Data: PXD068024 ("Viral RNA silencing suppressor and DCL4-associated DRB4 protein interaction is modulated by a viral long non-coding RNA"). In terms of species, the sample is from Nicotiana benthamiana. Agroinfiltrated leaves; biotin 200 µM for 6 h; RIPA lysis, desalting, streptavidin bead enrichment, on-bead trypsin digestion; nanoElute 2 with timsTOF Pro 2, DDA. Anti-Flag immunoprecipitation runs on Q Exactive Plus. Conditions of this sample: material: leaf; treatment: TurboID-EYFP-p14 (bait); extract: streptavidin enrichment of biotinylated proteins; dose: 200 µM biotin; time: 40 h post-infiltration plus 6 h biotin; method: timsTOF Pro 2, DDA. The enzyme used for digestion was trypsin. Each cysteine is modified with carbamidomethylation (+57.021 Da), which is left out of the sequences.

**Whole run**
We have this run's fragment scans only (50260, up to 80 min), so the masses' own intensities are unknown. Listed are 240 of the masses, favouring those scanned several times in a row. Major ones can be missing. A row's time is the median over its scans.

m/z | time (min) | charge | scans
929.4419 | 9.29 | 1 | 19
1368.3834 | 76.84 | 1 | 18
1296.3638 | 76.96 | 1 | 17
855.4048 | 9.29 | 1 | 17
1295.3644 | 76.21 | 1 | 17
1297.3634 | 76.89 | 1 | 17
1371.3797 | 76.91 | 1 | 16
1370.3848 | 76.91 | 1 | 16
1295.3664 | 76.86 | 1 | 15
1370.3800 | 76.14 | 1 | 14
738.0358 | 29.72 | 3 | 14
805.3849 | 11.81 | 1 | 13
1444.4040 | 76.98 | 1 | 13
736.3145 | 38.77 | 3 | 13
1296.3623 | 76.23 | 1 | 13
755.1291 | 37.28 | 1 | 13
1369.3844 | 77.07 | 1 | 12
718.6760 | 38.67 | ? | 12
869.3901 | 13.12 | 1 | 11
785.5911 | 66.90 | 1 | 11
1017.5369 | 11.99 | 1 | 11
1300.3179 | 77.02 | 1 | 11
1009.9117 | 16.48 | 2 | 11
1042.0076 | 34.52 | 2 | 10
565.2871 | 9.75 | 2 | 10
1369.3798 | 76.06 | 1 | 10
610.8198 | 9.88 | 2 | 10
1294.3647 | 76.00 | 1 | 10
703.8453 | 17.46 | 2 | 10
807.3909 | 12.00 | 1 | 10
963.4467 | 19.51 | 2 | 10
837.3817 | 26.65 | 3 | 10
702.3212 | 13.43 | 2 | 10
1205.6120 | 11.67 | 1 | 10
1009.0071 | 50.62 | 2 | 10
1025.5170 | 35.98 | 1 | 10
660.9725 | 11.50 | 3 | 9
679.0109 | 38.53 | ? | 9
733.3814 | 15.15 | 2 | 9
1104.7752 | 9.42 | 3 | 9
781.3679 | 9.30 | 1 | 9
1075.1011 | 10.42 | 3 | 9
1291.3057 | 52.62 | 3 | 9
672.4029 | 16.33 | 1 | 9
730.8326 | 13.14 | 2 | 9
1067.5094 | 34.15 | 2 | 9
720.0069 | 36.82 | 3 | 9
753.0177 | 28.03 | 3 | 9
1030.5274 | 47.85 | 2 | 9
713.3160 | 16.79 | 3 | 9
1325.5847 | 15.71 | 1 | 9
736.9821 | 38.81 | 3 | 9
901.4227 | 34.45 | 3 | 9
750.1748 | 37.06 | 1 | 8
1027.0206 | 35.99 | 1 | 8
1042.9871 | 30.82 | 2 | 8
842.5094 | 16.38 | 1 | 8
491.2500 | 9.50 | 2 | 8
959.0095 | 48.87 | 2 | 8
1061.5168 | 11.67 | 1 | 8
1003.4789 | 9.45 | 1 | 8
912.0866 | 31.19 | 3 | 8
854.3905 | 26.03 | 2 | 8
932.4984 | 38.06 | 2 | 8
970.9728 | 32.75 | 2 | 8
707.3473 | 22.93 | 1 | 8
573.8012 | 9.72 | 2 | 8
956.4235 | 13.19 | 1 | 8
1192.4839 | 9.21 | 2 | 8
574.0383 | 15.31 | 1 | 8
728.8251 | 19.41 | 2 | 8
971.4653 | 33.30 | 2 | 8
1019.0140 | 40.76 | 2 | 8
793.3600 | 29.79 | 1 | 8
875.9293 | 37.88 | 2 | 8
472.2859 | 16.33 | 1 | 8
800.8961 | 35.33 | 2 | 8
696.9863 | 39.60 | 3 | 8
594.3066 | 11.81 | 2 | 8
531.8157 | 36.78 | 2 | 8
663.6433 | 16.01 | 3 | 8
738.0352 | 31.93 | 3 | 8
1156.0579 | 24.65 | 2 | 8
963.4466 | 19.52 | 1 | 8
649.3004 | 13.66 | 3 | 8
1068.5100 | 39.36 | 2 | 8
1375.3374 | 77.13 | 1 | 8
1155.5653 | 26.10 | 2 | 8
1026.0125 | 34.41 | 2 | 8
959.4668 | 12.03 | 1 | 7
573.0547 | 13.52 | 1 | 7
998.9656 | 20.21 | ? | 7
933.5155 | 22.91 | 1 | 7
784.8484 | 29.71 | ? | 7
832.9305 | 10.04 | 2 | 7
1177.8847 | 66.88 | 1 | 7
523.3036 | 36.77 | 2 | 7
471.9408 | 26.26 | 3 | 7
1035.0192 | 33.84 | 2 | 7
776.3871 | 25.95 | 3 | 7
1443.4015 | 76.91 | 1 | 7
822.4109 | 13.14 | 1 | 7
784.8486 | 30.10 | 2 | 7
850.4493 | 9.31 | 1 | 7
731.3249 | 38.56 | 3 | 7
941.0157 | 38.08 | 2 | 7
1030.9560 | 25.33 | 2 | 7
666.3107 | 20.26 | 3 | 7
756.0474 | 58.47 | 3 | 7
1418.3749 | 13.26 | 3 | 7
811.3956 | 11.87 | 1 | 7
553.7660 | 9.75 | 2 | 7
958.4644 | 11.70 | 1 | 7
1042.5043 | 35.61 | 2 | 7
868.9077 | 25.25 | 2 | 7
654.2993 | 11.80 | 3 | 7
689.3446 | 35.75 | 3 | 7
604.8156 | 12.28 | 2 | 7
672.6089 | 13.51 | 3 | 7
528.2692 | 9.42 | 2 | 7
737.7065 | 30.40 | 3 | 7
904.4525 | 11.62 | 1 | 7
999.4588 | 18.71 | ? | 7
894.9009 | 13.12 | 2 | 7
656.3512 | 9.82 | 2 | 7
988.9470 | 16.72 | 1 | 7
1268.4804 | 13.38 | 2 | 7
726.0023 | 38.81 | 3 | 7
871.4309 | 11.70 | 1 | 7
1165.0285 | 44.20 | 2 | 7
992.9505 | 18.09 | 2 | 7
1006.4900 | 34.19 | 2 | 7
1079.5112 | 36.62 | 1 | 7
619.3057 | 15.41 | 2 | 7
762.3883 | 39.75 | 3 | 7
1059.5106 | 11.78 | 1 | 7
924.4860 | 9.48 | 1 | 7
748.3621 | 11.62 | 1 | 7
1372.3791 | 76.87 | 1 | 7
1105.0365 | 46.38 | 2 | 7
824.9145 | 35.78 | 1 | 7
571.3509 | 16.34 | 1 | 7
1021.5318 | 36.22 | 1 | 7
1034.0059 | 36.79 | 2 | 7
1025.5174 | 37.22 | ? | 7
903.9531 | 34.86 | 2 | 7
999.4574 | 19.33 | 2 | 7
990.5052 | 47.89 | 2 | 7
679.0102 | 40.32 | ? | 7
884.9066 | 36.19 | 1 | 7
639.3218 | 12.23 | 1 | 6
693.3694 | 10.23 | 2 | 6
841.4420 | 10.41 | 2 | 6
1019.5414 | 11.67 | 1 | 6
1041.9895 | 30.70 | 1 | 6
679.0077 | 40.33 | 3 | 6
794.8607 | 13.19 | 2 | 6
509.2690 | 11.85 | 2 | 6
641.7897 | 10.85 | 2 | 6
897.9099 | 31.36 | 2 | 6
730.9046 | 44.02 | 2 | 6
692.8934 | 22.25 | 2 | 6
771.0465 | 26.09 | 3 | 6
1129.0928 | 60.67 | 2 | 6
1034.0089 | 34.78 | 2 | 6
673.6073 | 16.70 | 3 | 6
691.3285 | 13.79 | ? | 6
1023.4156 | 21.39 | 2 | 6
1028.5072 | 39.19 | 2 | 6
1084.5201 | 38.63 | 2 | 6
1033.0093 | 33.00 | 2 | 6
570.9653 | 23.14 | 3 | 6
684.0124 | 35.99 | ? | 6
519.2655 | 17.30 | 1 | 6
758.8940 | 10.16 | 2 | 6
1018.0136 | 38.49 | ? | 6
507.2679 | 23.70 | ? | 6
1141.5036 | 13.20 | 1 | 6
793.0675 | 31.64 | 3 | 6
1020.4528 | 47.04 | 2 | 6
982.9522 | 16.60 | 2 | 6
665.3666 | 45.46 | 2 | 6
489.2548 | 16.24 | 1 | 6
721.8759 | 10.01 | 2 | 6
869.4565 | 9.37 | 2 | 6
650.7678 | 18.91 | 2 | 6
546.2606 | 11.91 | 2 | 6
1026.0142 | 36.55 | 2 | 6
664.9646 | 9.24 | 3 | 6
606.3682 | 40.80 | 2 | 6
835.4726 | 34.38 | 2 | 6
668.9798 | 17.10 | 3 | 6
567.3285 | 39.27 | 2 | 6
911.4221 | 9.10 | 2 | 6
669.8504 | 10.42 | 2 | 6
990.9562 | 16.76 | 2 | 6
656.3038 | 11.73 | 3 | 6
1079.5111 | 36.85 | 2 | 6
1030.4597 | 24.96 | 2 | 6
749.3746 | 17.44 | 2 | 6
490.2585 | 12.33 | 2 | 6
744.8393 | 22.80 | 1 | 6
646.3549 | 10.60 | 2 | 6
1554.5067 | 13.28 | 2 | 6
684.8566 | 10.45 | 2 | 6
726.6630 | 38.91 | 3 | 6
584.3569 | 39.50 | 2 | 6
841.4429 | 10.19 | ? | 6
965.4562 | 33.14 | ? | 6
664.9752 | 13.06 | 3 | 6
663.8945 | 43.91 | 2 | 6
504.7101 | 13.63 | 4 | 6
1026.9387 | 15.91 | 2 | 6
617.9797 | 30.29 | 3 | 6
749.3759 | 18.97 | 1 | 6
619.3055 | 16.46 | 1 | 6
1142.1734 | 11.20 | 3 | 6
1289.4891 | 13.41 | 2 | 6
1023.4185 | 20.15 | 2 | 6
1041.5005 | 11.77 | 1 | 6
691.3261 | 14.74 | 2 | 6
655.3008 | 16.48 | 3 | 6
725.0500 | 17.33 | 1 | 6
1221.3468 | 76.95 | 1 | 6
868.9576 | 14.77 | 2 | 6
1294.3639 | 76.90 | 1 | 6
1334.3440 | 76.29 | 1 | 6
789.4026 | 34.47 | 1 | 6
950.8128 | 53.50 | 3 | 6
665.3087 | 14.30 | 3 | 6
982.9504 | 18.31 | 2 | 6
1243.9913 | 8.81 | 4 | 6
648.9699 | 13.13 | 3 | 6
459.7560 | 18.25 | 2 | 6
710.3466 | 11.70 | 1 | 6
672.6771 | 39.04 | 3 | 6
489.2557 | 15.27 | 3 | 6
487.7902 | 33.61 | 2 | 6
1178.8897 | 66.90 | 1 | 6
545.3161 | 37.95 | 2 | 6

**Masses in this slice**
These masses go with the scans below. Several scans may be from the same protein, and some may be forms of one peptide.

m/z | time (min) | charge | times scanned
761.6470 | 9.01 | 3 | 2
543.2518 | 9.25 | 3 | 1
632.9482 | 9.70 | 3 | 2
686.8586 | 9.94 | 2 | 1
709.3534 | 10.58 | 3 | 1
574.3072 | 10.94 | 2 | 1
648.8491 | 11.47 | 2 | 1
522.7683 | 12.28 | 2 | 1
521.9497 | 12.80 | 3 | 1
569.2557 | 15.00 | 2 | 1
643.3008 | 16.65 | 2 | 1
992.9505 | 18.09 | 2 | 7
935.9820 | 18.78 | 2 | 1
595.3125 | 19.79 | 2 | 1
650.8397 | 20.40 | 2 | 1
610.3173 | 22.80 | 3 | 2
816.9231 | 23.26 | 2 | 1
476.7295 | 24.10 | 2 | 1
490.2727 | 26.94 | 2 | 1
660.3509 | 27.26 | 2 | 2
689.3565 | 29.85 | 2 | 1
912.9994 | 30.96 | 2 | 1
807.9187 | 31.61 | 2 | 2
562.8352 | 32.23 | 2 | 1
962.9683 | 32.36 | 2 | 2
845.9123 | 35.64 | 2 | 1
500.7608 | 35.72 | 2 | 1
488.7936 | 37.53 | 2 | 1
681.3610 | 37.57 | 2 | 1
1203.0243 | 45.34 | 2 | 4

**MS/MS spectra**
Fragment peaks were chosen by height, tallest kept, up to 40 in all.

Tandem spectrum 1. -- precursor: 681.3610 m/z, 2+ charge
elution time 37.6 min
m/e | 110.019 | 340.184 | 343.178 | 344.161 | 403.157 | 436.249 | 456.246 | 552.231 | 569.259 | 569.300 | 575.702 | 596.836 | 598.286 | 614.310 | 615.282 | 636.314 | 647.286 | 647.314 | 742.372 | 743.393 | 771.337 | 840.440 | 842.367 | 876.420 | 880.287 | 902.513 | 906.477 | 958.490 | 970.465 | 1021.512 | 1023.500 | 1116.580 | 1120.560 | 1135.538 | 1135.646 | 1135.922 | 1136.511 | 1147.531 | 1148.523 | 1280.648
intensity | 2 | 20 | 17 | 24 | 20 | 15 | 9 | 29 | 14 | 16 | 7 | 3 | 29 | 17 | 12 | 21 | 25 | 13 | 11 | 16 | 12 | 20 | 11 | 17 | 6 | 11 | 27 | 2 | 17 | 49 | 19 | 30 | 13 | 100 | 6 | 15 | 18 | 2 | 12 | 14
Shortlist:
* ILNDPELMAAFK - high
Fragment matches:
1135.538,y10
1021.512,y9
906.477,y8
436.249,y4
456.246,b4

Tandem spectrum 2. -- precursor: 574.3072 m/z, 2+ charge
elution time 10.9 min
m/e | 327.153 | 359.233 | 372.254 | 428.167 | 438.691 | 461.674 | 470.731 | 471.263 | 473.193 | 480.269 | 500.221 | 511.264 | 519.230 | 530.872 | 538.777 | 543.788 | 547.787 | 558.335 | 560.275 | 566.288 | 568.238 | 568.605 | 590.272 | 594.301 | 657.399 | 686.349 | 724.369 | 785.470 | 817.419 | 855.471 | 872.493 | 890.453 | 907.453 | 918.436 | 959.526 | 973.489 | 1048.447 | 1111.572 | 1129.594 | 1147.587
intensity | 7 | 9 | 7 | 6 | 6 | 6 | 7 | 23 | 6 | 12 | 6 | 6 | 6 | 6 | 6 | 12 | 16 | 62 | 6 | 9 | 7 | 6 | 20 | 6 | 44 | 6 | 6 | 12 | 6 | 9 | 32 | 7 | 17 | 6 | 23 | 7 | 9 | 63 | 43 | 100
Shortlist:
* STSSQVQAAIR - very high
Fragment matches:
558.335,y5
657.399,y6
872.493,y8
959.526,y9
471.263,y9-H2O^2
590.272,b6
785.470,y7
480.269,y9^2
359.233,y3
855.471,y8-NH3
973.489,b10
473.193,b5-H2O

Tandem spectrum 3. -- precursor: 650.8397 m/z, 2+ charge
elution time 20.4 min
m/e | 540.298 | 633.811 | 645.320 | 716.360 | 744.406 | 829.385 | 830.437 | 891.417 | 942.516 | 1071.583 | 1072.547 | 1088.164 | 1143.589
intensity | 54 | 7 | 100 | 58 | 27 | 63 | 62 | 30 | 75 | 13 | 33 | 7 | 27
Shortlist:
* SAAELLASANPEK - high
Fragment matches:
645.320,y6
942.516,y9
716.360,y7
1071.583,y10

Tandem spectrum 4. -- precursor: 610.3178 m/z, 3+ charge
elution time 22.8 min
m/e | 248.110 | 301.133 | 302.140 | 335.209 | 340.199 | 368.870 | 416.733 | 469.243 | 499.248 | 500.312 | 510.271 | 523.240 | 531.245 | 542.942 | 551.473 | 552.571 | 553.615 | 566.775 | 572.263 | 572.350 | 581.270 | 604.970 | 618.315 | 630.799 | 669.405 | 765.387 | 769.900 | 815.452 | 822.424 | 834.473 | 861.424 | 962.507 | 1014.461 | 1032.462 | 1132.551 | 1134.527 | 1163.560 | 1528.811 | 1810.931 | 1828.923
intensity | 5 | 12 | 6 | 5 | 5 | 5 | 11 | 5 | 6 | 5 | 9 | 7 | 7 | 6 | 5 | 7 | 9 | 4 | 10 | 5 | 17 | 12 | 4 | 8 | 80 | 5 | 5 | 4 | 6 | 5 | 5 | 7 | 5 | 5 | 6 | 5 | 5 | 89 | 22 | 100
Shortlist:
* WNPNKEVEYPGQVLR - high
Fragment matches:
1528.811,y13
669.405,y6
301.133,b2
416.733,y7^2
572.263,b9-NH3^2
499.248,b8^2
469.243,internal PNKE
340.199,internal PNK
572.350,y5
335.209,y6^2
815.452,y7-NH3

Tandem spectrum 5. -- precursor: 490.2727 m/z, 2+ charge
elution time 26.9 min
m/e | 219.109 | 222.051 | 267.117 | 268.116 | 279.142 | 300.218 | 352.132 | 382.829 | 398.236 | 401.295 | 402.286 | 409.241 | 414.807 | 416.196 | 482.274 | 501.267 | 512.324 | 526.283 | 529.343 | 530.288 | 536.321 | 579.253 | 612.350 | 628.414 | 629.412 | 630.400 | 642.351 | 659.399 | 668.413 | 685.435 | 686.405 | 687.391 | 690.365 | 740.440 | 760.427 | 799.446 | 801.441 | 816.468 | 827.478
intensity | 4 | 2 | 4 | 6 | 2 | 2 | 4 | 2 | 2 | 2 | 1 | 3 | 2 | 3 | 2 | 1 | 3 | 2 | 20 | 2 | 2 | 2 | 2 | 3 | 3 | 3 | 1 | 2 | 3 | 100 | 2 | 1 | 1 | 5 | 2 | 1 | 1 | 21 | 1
Shortlist:
* YMGVQILR - very high
Fragment matches:
685.435,y6
816.468,y7
529.343,y4
267.117,a2
352.132,b3
416.196,internal MGVQ
628.414,y5
668.413,y6-NH3
512.324,y4-NH3
401.295,y3
579.253,b5
398.236,internal GVQI
799.446,y7-NH3

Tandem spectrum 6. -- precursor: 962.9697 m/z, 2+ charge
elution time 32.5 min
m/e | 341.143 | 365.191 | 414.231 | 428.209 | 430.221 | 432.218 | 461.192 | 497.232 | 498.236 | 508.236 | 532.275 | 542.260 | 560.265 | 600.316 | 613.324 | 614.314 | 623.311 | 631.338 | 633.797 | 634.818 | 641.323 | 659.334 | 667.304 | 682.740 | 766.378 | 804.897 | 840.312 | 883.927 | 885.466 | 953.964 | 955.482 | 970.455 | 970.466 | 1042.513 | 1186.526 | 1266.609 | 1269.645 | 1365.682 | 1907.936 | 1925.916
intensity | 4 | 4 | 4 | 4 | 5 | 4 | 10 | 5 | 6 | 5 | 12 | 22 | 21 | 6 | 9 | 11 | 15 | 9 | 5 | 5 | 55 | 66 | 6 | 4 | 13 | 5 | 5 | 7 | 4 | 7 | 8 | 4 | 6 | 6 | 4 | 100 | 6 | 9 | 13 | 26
Shortlist:
* AGTSGSVVPQAGFVTFDER - high
Fragment matches:
1266.609,y11
659.334,b8
641.323,b8-H2O
542.260,b7-H2O
560.265,b7
766.378,y6
532.275,a7
461.192,b6
631.338,a8
1365.682,y12
955.482,b11
953.964,parent-H2O^2
667.304,y5
970.466,y8
600.316,internal PQAGFV
804.897,y15^2
633.797,y11^2

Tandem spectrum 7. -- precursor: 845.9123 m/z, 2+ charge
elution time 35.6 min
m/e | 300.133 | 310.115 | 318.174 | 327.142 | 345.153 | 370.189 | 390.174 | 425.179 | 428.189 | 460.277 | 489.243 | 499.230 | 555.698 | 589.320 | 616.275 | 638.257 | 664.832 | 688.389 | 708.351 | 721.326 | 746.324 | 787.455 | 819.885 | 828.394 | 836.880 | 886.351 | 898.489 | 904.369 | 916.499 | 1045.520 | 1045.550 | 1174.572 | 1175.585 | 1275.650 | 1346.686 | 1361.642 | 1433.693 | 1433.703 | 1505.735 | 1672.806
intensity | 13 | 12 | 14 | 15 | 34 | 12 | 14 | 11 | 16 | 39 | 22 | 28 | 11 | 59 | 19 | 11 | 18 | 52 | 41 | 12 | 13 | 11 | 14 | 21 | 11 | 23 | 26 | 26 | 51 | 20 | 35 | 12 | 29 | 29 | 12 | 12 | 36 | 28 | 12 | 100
Shortlist:
* WASATEEEVVEELAK - very high
Fragment matches:
589.320,y5
688.389,y6
916.499,y8
708.351,y13-H2O^2
460.277,y4
1045.550,y9
345.153,b3
1433.703,y13
499.230,b5-H2O
898.489,y8-H2O
904.369,b8
886.351,b8-H2O
664.832,y12-H2O^2
327.142,b3-H2O
787.455,y7

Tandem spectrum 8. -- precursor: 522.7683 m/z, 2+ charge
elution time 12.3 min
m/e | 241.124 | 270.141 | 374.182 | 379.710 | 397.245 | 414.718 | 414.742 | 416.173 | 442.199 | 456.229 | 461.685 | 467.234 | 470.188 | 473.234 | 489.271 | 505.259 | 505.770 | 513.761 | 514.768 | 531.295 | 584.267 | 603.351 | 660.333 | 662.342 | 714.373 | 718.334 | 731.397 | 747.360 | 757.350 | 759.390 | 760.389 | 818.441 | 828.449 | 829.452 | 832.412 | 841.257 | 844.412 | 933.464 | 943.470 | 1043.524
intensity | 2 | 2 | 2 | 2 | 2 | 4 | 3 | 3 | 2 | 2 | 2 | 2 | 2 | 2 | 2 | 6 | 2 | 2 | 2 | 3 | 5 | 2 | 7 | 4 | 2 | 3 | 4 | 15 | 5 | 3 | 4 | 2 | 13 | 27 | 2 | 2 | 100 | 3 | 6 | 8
Shortlist:
* SLPSEELNR - low
* SIPSEELNR - low
The I/L forms fit the peaks equally well.
Fragment matches (first sequence):
844.412,y7
747.360,y6
660.333,y5
531.295,y4
513.761,parent-H2O^2
374.182,y6^2

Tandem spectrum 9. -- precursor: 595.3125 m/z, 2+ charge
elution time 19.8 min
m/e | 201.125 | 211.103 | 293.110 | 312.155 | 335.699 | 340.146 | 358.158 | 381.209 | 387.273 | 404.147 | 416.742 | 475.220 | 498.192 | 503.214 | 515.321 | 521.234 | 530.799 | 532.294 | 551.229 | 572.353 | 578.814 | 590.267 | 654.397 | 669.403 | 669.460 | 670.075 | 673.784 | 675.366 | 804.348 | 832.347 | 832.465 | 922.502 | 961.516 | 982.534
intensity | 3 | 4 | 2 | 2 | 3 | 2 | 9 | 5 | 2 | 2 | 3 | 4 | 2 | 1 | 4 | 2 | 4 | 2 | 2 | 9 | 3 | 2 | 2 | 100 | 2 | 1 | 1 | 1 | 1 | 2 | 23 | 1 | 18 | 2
Relative to scan 4, this peptide measures about 639.32 Da lighter. The peaks in common include that scan's y5, y6 and y7^2.
Shortlist:
* EVEYPGQVLR - very high
Fragment matches:
669.403,y6
832.465,y7
961.516,y8
572.353,y5
358.158,b3
530.799,y9^2
515.321,y4
201.125,a2
416.742,y7^2
340.146,b3-H2O
387.273,y3
521.234,b4
503.214,b4-H2O

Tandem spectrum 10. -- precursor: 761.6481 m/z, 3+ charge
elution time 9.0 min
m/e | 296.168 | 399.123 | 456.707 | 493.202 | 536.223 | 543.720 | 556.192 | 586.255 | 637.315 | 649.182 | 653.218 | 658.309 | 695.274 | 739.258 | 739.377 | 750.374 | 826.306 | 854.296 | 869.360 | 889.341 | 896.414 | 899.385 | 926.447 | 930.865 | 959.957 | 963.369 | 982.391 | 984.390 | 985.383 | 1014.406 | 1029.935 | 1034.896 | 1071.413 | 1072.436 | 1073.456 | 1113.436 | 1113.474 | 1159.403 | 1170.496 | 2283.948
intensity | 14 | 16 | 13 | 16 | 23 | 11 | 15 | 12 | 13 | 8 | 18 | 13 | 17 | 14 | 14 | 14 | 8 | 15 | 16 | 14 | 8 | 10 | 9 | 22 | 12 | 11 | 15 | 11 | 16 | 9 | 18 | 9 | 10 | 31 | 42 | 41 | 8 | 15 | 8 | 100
Shortlist:
* SHVVDESDDEVGDDENDAHAK - high
Fragment matches:
1113.436,b10
536.223,y10^2
930.865,y17^2
1029.935,y19^2
869.360,b8
296.168,a3
637.315,y6-H2O
984.390,b9
899.385,y8
1071.413,y10
1014.406,y9
1170.496,y11

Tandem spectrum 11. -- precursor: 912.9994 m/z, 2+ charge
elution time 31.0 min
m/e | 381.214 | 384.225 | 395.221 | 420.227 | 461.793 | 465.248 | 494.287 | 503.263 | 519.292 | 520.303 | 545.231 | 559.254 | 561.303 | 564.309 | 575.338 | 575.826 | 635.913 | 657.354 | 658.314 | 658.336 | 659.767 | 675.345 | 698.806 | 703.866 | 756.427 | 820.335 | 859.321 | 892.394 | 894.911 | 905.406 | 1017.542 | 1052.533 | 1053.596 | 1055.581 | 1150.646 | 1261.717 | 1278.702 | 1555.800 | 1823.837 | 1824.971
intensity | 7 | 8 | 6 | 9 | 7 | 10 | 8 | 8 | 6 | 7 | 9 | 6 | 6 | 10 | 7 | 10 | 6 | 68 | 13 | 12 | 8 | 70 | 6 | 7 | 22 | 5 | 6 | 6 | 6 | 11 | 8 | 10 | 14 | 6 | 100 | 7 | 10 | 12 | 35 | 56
Shortlist: no confident match

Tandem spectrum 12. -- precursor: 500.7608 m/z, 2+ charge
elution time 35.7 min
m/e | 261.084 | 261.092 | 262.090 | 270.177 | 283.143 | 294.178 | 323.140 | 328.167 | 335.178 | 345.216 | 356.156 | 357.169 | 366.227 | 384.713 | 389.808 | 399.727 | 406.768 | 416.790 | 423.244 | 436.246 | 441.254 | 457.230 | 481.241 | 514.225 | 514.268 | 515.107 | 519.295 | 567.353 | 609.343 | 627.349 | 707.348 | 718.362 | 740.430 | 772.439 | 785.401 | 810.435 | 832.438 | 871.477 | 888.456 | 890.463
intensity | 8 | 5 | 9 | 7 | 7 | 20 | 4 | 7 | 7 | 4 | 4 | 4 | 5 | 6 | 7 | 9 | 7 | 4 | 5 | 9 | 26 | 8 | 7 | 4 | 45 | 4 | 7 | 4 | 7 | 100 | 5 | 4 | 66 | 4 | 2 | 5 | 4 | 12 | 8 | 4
Shortlist:
* EMLLGYFK - very high
Fragment matches:
627.349,y5
740.430,y6
514.268,y4
294.178,y2
871.477,y7
436.246,y7^2
707.348,b6
261.092,b2

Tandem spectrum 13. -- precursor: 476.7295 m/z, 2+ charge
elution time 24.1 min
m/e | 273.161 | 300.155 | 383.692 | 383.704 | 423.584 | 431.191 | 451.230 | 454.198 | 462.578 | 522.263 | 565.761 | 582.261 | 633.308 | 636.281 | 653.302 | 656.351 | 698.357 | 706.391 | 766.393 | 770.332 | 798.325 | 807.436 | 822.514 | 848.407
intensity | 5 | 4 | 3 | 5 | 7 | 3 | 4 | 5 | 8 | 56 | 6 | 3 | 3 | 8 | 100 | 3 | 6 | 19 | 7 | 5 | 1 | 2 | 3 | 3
Shortlist:
* DAIMAEFR - very high
Fragment matches:
653.302,y5
522.263,y4
636.281,y5-NH3
766.393,y6
383.704,y6^2
451.230,y3
300.155,b3
431.191,b4

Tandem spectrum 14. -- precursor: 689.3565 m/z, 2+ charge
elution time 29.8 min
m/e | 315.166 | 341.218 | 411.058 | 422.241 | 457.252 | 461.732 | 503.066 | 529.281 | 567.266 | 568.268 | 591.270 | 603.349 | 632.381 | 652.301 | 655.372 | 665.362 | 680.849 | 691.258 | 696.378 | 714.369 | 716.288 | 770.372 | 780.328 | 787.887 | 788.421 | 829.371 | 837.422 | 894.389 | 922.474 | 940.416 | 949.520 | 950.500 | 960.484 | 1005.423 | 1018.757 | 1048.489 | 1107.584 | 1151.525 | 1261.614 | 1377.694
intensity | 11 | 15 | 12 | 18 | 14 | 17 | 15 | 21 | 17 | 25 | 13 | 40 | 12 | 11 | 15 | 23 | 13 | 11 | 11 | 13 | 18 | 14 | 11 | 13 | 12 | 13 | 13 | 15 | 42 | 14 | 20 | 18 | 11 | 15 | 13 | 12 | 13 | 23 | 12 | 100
Shortlist:
* ILNDPELM[+15.9949]AAFK - high
Fragment matches:
922.474,y8
1151.525,y10
461.732,y8^2
567.266,y10-H2O^2
341.218,b3
680.849,parent-NH3^2
696.378,y6

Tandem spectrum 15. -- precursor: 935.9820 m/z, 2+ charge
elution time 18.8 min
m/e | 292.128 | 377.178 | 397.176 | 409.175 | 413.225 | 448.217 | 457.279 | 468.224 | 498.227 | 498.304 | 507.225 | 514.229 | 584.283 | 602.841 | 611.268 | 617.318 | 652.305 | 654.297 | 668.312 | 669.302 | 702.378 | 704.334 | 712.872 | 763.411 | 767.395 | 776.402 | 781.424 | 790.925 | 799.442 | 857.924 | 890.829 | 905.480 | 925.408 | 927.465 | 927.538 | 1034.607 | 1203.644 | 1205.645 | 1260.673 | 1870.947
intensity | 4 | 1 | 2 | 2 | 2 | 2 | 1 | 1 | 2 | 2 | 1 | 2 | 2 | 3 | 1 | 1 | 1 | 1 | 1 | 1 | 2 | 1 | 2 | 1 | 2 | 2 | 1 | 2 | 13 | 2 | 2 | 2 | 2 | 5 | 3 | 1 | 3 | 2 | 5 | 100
Shortlist:
* GVYQYGFEKPSAIQQR - very high
Fragment matches:
1870.947,parent
799.442,y7
927.465,parent-NH3^2
1260.673,y11
1203.644,y10
927.538,y8
448.217,b4
702.378,y6
767.395,y13-H2O^2
413.225,y3-H2O
776.402,y13^2
857.924,y14^2
668.312,b6
781.424,y7-H2O

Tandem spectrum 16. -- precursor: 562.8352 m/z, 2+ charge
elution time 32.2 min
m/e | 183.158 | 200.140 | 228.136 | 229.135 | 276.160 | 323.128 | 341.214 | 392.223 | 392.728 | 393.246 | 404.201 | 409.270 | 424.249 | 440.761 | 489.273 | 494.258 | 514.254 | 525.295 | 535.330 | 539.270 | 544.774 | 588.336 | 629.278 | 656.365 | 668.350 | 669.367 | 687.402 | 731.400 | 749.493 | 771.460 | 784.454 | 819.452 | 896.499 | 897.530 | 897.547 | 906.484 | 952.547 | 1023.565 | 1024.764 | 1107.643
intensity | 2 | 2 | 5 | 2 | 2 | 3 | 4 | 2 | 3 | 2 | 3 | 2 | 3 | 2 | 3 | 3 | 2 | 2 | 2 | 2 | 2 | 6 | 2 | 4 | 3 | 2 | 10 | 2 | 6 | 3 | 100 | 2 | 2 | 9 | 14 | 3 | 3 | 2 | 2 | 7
Shortlist:
* LNIPVVLDNK - very high
Fragment matches:
784.454,y7
897.547,y8
687.402,y6
588.336,y5
749.493,b7
228.136,b2
341.214,b3
489.273,y4
392.728,y7^2
200.140,a2
440.761,y8-NH3^2

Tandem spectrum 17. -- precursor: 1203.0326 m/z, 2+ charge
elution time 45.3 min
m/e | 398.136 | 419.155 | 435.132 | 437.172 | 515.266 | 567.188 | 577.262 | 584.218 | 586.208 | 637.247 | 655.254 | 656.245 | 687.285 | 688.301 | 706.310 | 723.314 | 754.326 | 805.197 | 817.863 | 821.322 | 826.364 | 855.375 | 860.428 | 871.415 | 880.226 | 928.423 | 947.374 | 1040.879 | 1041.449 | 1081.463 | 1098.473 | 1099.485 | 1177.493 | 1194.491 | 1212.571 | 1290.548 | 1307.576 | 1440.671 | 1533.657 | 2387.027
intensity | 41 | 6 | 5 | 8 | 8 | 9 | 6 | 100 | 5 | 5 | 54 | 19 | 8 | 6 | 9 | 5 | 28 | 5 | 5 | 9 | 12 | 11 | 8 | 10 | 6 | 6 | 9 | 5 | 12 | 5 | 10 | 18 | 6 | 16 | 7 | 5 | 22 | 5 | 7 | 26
Shortlist: not identified

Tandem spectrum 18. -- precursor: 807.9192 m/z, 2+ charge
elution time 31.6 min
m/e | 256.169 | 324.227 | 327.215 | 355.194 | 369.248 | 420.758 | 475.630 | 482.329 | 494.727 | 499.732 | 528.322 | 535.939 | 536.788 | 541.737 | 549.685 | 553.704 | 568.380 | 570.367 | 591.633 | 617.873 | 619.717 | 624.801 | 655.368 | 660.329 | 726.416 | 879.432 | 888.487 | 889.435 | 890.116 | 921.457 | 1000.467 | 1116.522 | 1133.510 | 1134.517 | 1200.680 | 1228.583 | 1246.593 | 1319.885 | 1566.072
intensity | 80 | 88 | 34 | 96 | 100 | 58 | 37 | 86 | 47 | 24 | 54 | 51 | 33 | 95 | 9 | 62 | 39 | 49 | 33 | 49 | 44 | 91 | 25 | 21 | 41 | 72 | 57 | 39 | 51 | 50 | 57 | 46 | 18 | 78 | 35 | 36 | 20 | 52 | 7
Shortlist:
* ALIALDELHEAYEK - low
Fragment matches:
369.248,b4
482.329,b5
1000.467,y8-H2O
726.416,b7
889.435,y7
1228.583,y10-H2O
1246.593,y10
1133.510,y9

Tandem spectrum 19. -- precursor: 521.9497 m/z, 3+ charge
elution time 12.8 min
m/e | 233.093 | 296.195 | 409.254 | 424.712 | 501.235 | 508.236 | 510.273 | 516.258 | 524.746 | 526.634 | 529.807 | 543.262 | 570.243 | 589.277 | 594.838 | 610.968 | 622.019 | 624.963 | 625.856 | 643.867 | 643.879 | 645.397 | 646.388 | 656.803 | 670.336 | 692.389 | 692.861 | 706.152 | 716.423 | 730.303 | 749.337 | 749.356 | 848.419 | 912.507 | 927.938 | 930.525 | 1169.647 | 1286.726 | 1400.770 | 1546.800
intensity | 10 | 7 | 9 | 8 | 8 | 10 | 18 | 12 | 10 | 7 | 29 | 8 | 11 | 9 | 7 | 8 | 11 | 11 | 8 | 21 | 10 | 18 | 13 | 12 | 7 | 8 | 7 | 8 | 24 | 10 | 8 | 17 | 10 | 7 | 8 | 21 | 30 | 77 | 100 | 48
Shortlist:
* YNVEKDVAEQIKK - very high
Fragment matches:
1400.770,y12
1286.726,y11
1169.647,y10-H2O
529.807,y9^2
716.423,y6
643.867,y11^2
930.525,y8
645.397,y5
848.419,b7
524.746,b9^2
749.337,b6
424.712,b7^2
692.389,y12-NH3^2
912.507,y8-H2O

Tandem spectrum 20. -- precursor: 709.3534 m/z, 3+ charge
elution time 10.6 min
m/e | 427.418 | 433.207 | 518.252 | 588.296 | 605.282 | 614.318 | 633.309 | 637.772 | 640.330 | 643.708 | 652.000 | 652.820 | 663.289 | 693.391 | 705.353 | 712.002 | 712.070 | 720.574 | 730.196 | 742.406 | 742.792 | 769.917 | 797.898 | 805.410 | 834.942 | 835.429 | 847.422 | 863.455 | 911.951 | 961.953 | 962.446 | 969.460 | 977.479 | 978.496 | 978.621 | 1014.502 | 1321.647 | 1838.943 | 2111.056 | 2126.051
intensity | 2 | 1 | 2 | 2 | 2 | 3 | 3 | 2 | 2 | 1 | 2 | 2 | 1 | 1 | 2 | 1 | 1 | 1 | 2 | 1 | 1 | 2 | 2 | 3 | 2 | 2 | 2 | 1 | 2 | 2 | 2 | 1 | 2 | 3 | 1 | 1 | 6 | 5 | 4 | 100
Shortlist:
* TADGNEGGKHQLITATVNDGK - high
Fragment matches:
2126.051,parent
1321.647,b13
1838.943,y18
805.410,y8
633.309,y6
797.898,b16^2
962.446,b19^2 13C
652.820,b13-NH3^2
640.330,y12-NH3^2
977.479,y19^2
769.917,y15^2
961.953,b19^2
847.422,b17^2
433.207,y4

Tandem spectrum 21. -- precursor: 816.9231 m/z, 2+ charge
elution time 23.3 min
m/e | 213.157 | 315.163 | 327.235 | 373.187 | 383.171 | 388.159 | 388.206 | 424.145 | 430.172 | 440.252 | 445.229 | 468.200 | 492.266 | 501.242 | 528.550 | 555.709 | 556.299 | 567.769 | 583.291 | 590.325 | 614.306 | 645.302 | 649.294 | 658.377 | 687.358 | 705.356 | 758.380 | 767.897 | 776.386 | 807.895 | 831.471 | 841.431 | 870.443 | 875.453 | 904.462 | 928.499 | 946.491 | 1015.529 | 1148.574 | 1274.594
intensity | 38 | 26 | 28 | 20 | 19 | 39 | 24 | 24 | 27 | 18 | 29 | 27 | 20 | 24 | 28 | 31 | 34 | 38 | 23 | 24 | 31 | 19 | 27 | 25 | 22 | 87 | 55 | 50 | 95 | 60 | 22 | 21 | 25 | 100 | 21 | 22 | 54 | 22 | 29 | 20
Shortlist:
* VIAAMNSAVADVSQTR - high
Fragment matches:
875.453,y8
776.386,y7
705.356,y6
758.380,b8
946.491,y9
213.157,b2
315.163,internal VSQ
590.325,y5
583.291,b6-NH3
687.358,b7
928.499,b10
1015.529,y10-H2O

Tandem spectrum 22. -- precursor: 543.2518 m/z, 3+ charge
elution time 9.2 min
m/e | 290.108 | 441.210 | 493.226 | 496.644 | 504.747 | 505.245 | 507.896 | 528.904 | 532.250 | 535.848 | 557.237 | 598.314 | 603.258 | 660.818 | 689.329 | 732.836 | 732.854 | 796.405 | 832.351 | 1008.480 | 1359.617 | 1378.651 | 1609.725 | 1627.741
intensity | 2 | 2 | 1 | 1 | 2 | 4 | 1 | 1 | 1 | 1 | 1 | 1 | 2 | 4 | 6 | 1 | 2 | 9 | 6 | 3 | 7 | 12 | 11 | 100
Shortlist:
* YSGPNTPDPTNTHAR - high
Fragment matches:
1627.741,parent
796.405,y7
1359.617,y13-H2O
689.329,y13^2
832.351,b8
660.818,y12^2
1008.480,y9
504.747,y9^2
290.108,b3-H2O
598.314,y5
732.836,y14^2

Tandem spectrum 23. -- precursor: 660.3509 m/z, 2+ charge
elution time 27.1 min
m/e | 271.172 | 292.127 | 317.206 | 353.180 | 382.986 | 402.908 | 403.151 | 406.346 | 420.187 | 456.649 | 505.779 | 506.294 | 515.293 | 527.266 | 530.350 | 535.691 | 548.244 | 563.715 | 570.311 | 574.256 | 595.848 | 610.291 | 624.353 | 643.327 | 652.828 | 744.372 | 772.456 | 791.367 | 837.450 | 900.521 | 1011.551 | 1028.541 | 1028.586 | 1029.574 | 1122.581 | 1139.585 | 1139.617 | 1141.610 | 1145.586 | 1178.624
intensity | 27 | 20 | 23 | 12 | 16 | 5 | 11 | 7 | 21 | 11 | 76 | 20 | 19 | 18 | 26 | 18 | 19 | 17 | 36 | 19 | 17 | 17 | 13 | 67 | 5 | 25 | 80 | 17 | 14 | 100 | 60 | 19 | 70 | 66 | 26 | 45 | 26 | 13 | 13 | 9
Shortlist:
* YQQQLEEILR - high
Fragment matches:
900.521,y7
772.456,y6
505.779,y8-H2O^2
1028.586,y8
643.327,b5-H2O
1011.551,y8-NH3
570.311,y9-NH3^2
271.172,y2-NH3
1139.617,y9-NH3
420.187,b3
292.127,b2
548.244,b4
1145.586,b9

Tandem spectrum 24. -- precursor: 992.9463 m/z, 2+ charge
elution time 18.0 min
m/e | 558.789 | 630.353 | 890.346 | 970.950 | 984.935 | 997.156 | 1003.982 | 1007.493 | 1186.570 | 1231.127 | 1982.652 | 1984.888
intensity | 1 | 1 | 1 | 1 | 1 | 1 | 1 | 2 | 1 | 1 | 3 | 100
Shortlist: no confident match

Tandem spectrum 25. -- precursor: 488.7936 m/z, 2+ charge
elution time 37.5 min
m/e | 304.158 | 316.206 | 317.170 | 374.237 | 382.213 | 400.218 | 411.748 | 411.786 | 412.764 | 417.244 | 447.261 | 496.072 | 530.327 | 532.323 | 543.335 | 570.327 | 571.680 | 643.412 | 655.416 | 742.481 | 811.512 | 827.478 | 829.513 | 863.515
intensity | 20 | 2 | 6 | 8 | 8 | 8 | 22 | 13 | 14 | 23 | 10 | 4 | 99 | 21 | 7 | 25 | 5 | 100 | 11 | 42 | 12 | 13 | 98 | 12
Shortlist:
* FSVLLLER - very high
Fragment matches:
643.412,y5
530.327,y4
829.513,y7
742.481,y6
417.244,y3
304.158,y2
655.416,b6-H2O
447.261,b4
400.218,y3-NH3

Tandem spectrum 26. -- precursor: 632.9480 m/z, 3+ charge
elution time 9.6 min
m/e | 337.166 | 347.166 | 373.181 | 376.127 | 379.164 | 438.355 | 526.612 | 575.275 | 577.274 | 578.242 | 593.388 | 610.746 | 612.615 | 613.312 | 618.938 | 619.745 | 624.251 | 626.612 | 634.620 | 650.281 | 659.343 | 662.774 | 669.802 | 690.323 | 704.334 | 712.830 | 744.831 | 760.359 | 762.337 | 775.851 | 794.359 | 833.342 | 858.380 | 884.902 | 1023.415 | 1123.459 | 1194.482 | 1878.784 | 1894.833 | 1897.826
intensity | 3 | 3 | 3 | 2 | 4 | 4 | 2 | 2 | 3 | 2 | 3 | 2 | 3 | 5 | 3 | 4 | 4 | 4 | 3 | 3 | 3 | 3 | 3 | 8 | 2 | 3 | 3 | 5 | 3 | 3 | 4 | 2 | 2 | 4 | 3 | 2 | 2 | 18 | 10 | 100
Shortlist:
* SM[+15.9949]RDAIEGM[+15.9949]NGQDLDGR - high
Fragment matches:
690.323,b6
760.359,y7
1023.415,b9
347.166,y3
858.380,b8-H2O
833.342,b15^2
1194.482,b11
575.275,y5

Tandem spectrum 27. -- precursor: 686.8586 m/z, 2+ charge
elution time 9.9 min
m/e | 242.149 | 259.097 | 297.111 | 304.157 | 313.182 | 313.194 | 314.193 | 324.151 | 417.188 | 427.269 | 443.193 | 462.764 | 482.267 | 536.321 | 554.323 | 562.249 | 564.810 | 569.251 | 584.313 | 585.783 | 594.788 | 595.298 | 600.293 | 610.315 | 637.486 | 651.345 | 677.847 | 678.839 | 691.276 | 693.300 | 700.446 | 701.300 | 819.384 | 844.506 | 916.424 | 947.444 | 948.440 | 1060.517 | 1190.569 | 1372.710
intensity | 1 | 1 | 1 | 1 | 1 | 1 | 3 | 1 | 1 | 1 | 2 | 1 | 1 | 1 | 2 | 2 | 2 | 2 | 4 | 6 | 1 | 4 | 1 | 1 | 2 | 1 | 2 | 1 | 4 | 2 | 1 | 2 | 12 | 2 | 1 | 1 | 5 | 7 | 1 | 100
Shortlist:
* ALQLQKEEEER - very high
Fragment matches:
819.384,y6
1060.517,y8
585.783,y9-H2O^2
691.276,y5
677.847,parent-H2O^2
554.323,b5
562.249,y4
304.157,y2
651.345,y10^2
313.182,b3
594.788,y9^2
536.321,b5-H2O
947.444,y7

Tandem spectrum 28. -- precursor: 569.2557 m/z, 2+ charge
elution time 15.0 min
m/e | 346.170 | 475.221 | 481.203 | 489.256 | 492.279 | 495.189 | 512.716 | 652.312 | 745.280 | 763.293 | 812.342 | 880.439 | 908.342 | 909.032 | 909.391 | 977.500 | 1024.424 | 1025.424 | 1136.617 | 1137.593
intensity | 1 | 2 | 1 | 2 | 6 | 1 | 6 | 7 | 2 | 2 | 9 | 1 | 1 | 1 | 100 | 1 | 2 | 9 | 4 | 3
Shortlist:
* IDPCCPTFK - very high
Fragment matches:
909.391,y7
812.342,y6
652.312,y5
492.279,y4
512.716,y8^2
763.293,internal PCCPTF
1024.424,y8

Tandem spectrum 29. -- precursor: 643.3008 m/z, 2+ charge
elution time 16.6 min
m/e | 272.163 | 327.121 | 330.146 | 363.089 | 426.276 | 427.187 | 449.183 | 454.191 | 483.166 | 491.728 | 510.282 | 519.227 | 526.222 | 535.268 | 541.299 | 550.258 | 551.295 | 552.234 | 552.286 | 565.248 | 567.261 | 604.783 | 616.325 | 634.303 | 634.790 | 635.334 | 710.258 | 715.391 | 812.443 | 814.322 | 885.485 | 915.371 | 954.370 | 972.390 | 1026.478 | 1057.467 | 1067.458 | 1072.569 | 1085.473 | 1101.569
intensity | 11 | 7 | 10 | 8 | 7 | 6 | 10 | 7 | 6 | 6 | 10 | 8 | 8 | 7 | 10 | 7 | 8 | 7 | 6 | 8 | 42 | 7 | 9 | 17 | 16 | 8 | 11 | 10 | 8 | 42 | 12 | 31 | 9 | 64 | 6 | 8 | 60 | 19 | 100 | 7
Shortlist:
* SILGTSCPCYK - very high
Fragment matches:
1085.473,y9
972.390,y8
1067.458,y9-H2O
814.322,y6
567.261,y4
915.371,y7
634.790,parent-NH3^2
710.258,y5-NH3
272.163,internal LGT
541.299,b6-H2O
449.183,y7-H2O^2

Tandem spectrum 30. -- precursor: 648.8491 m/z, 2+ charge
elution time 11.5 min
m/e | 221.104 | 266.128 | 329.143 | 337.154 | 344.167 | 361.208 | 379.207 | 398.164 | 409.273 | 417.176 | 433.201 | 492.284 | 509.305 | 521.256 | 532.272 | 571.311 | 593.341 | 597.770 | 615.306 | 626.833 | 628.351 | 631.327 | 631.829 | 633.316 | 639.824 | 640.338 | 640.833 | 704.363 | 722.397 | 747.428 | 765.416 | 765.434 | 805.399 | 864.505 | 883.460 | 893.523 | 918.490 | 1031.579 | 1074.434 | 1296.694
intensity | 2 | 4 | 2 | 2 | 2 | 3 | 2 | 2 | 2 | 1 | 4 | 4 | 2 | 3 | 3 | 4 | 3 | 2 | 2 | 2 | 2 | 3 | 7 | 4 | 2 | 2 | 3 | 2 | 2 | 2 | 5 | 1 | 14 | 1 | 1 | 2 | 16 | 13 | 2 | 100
Compared with scan 20, the neutral mass is about 829.35 Da lighter. Recurring here: that scan's y4, y6 and y8. Shifted by that mass: that scan's b13 to 492.284 (b4 here).
Shortlist:
* HQLITATVNDGK - very high
Fragment matches:
1296.694,parent
918.490,y9
805.399,y8
1031.579,y10
433.201,y4
492.284,b4
633.316,y6
571.311,y11-H2O^2
266.128,b2
593.341,b5
532.272,y5
704.363,y7
640.338,parent-NH3^2
747.428,b7-H2O
329.143,internal VND
615.306,y6-H2O
344.167,y7-NH3^2
379.207,b3
765.434,b7
864.505,b8

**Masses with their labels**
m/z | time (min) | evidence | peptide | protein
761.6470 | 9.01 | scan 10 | SHVVDESDDEVGDDENDAHAK | FAM10 family protein At4g22670-like (A0A1U7WSE2)
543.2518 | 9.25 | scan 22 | YSGPNTPDPTNTHAR | Protein MODIFIER OF SNC1 1 (A0A1U7VNB1)
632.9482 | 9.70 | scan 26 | SM[+15.9949]RDAIEGM[+15.9949]NGQDLDGR | Glycine-rich RNA-binding protein-like (Q40425)
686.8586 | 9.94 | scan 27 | ALQLQKEEEER | Protein MODIFIER OF SNC1 1 (A0A1U7VNB1)
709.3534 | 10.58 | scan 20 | TADGNEGGKHQLITATVNDGK | PSBP2
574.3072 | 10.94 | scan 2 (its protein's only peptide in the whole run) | STSSQVQAAIR | Conserved oligomeric Golgi complex subunit 3 (A0A1U7X5Q8) (rests on one peptide)
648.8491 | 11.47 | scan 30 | HQLITATVNDGK | PSBP2
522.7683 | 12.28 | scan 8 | SLPSEELNR (I or L uncertain) | Glutamate--tRNA ligase, chloroplastic/mitochondrial (Q43794)
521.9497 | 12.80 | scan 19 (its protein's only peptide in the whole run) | YNVEKDVAEQIKK | Dynein light chain (A0A1U7WQ98) (rests on one peptide)
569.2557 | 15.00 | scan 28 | IDPCCPTFK | Keratinocyte proline-rich protein-like (A0A1U7WSE0) (or a close relative)
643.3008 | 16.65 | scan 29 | SILGTSCPCYK | Keratinocyte proline-rich protein-like (A0A1U7WSE0) (or a close relative)
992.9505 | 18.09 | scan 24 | not assigned | -
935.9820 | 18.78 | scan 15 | GVYQYGFEKPSAIQQR | RNA helicase (A0A1U7VDB3)
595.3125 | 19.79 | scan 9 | EVEYPGQVLR | PSBP2 (or a close relative)
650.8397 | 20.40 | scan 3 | SAAELLASANPEK | Protein HOTHEAD-like isoform X1 (A0A1U7XFW6)
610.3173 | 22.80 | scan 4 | WNPNKEVEYPGQVLR | PSBP2 (or a close relative)
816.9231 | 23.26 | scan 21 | VIAAMNSAVADVSQTR | Plant intracellular Ras-group-related LRR protein 1-like (A0A1U7Y0S5)
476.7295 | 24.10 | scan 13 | DAIMAEFR | RNA helicase (A0A1U7VDB3)
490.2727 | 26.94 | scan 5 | YMGVQILR | Protein HOTHEAD-like isoform X1 (A0A1U7XFW6)
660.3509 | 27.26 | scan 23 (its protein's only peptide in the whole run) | YQQQLEEILR | methionine--tRNA ligase (A0A1U7UT96) (rests on one peptide)
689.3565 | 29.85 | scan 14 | ILNDPELM[+15.9949]AAFK | FAM10 family protein At4g22670-like (A0A1U7WSE2)
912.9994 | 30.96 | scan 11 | not assigned | -
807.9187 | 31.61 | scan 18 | ALIALDELHEAYEK (uncertain) | Plant intracellular Ras-group-related LRR protein 1-like (A0A1U7Y0S5), if the peptide is right
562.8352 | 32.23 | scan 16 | LNIPVVLDNK | Protein HOTHEAD-like isoform X1 (A0A1U7XFW6)
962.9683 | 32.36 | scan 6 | AGTSGSVVPQAGFVTFDER | Glutamate--tRNA ligase, chloroplastic/mitochondrial (Q43794)
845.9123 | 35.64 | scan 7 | WASATEEEVVEELAK | Glutamate--tRNA ligase, chloroplastic/mitochondrial (Q43794)
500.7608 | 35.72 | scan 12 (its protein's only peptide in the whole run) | EMLLGYFK | Probable glutathione S-transferase (A0A1U7WPP9) (rests on one peptide)
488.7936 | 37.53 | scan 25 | FSVLLLER | Protein HOTHEAD-like isoform X1 (A0A1U7XFW6)
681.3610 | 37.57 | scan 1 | ILNDPELMAAFK | FAM10 family protein At4g22670-like (A0A1U7WSE2)
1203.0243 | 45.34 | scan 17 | not assigned | -

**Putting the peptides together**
- Scans 1, 10 and 14: 2 peptides of FAM10 family protein At4g22670-like (LOC104231537, A0A1U7WSE2, Nicotiana sylvestris). These scans cover residues 56-76 and 362-373 of its 415 residues.
- Scans 3, 5, 16 and 25: 4 peptides of Protein HOTHEAD-like isoform X1 (LOC104237334, A0A1U7XFW6, Nicotiana sylvestris). These scans cover residues 91-98, 235-247, 322-331 and 584-591 of its 600 residues.
- Scans 4, 9, 20 and 30: 4 peptides of Oxygen-evolving enhancer protein 2-2, chloroplastic (PSBP2, P18212, Nicotiana tabacum). These scans cover residues 113-127 and 214-234 of its 265 residues. 2 of the peptides could also come from a close relative.
- Scans 6, 7 and 8: 3 peptides of Glutamate--tRNA ligase, chloroplastic/mitochondrial (Q43794, Nicotiana tabacum). These scans cover residues 186-200, 380-388 and 526-544 of its 569 residues.
- Scans 13 and 15: 2 peptides of RNA helicase (LOC104214871, A0A1U7VDB3, Nicotiana sylvestris). These scans cover residues 50-65 and 315-322 of its 409 residues.
- Scans 22 and 27: 2 peptides of Protein MODIFIER OF SNC1 1 (LOC104215684, A0A1U7VNB1, Nicotiana sylvestris). These scans cover residues 418-432 and 762-772 of its 1588 residues.
- Scans 28 and 29: 2 peptides of Keratinocyte proline-rich protein-like (LOC104226785, A0A1U7WSE0, Nicotiana sylvestris). These scans cover residues 144-163 of its 203 residues.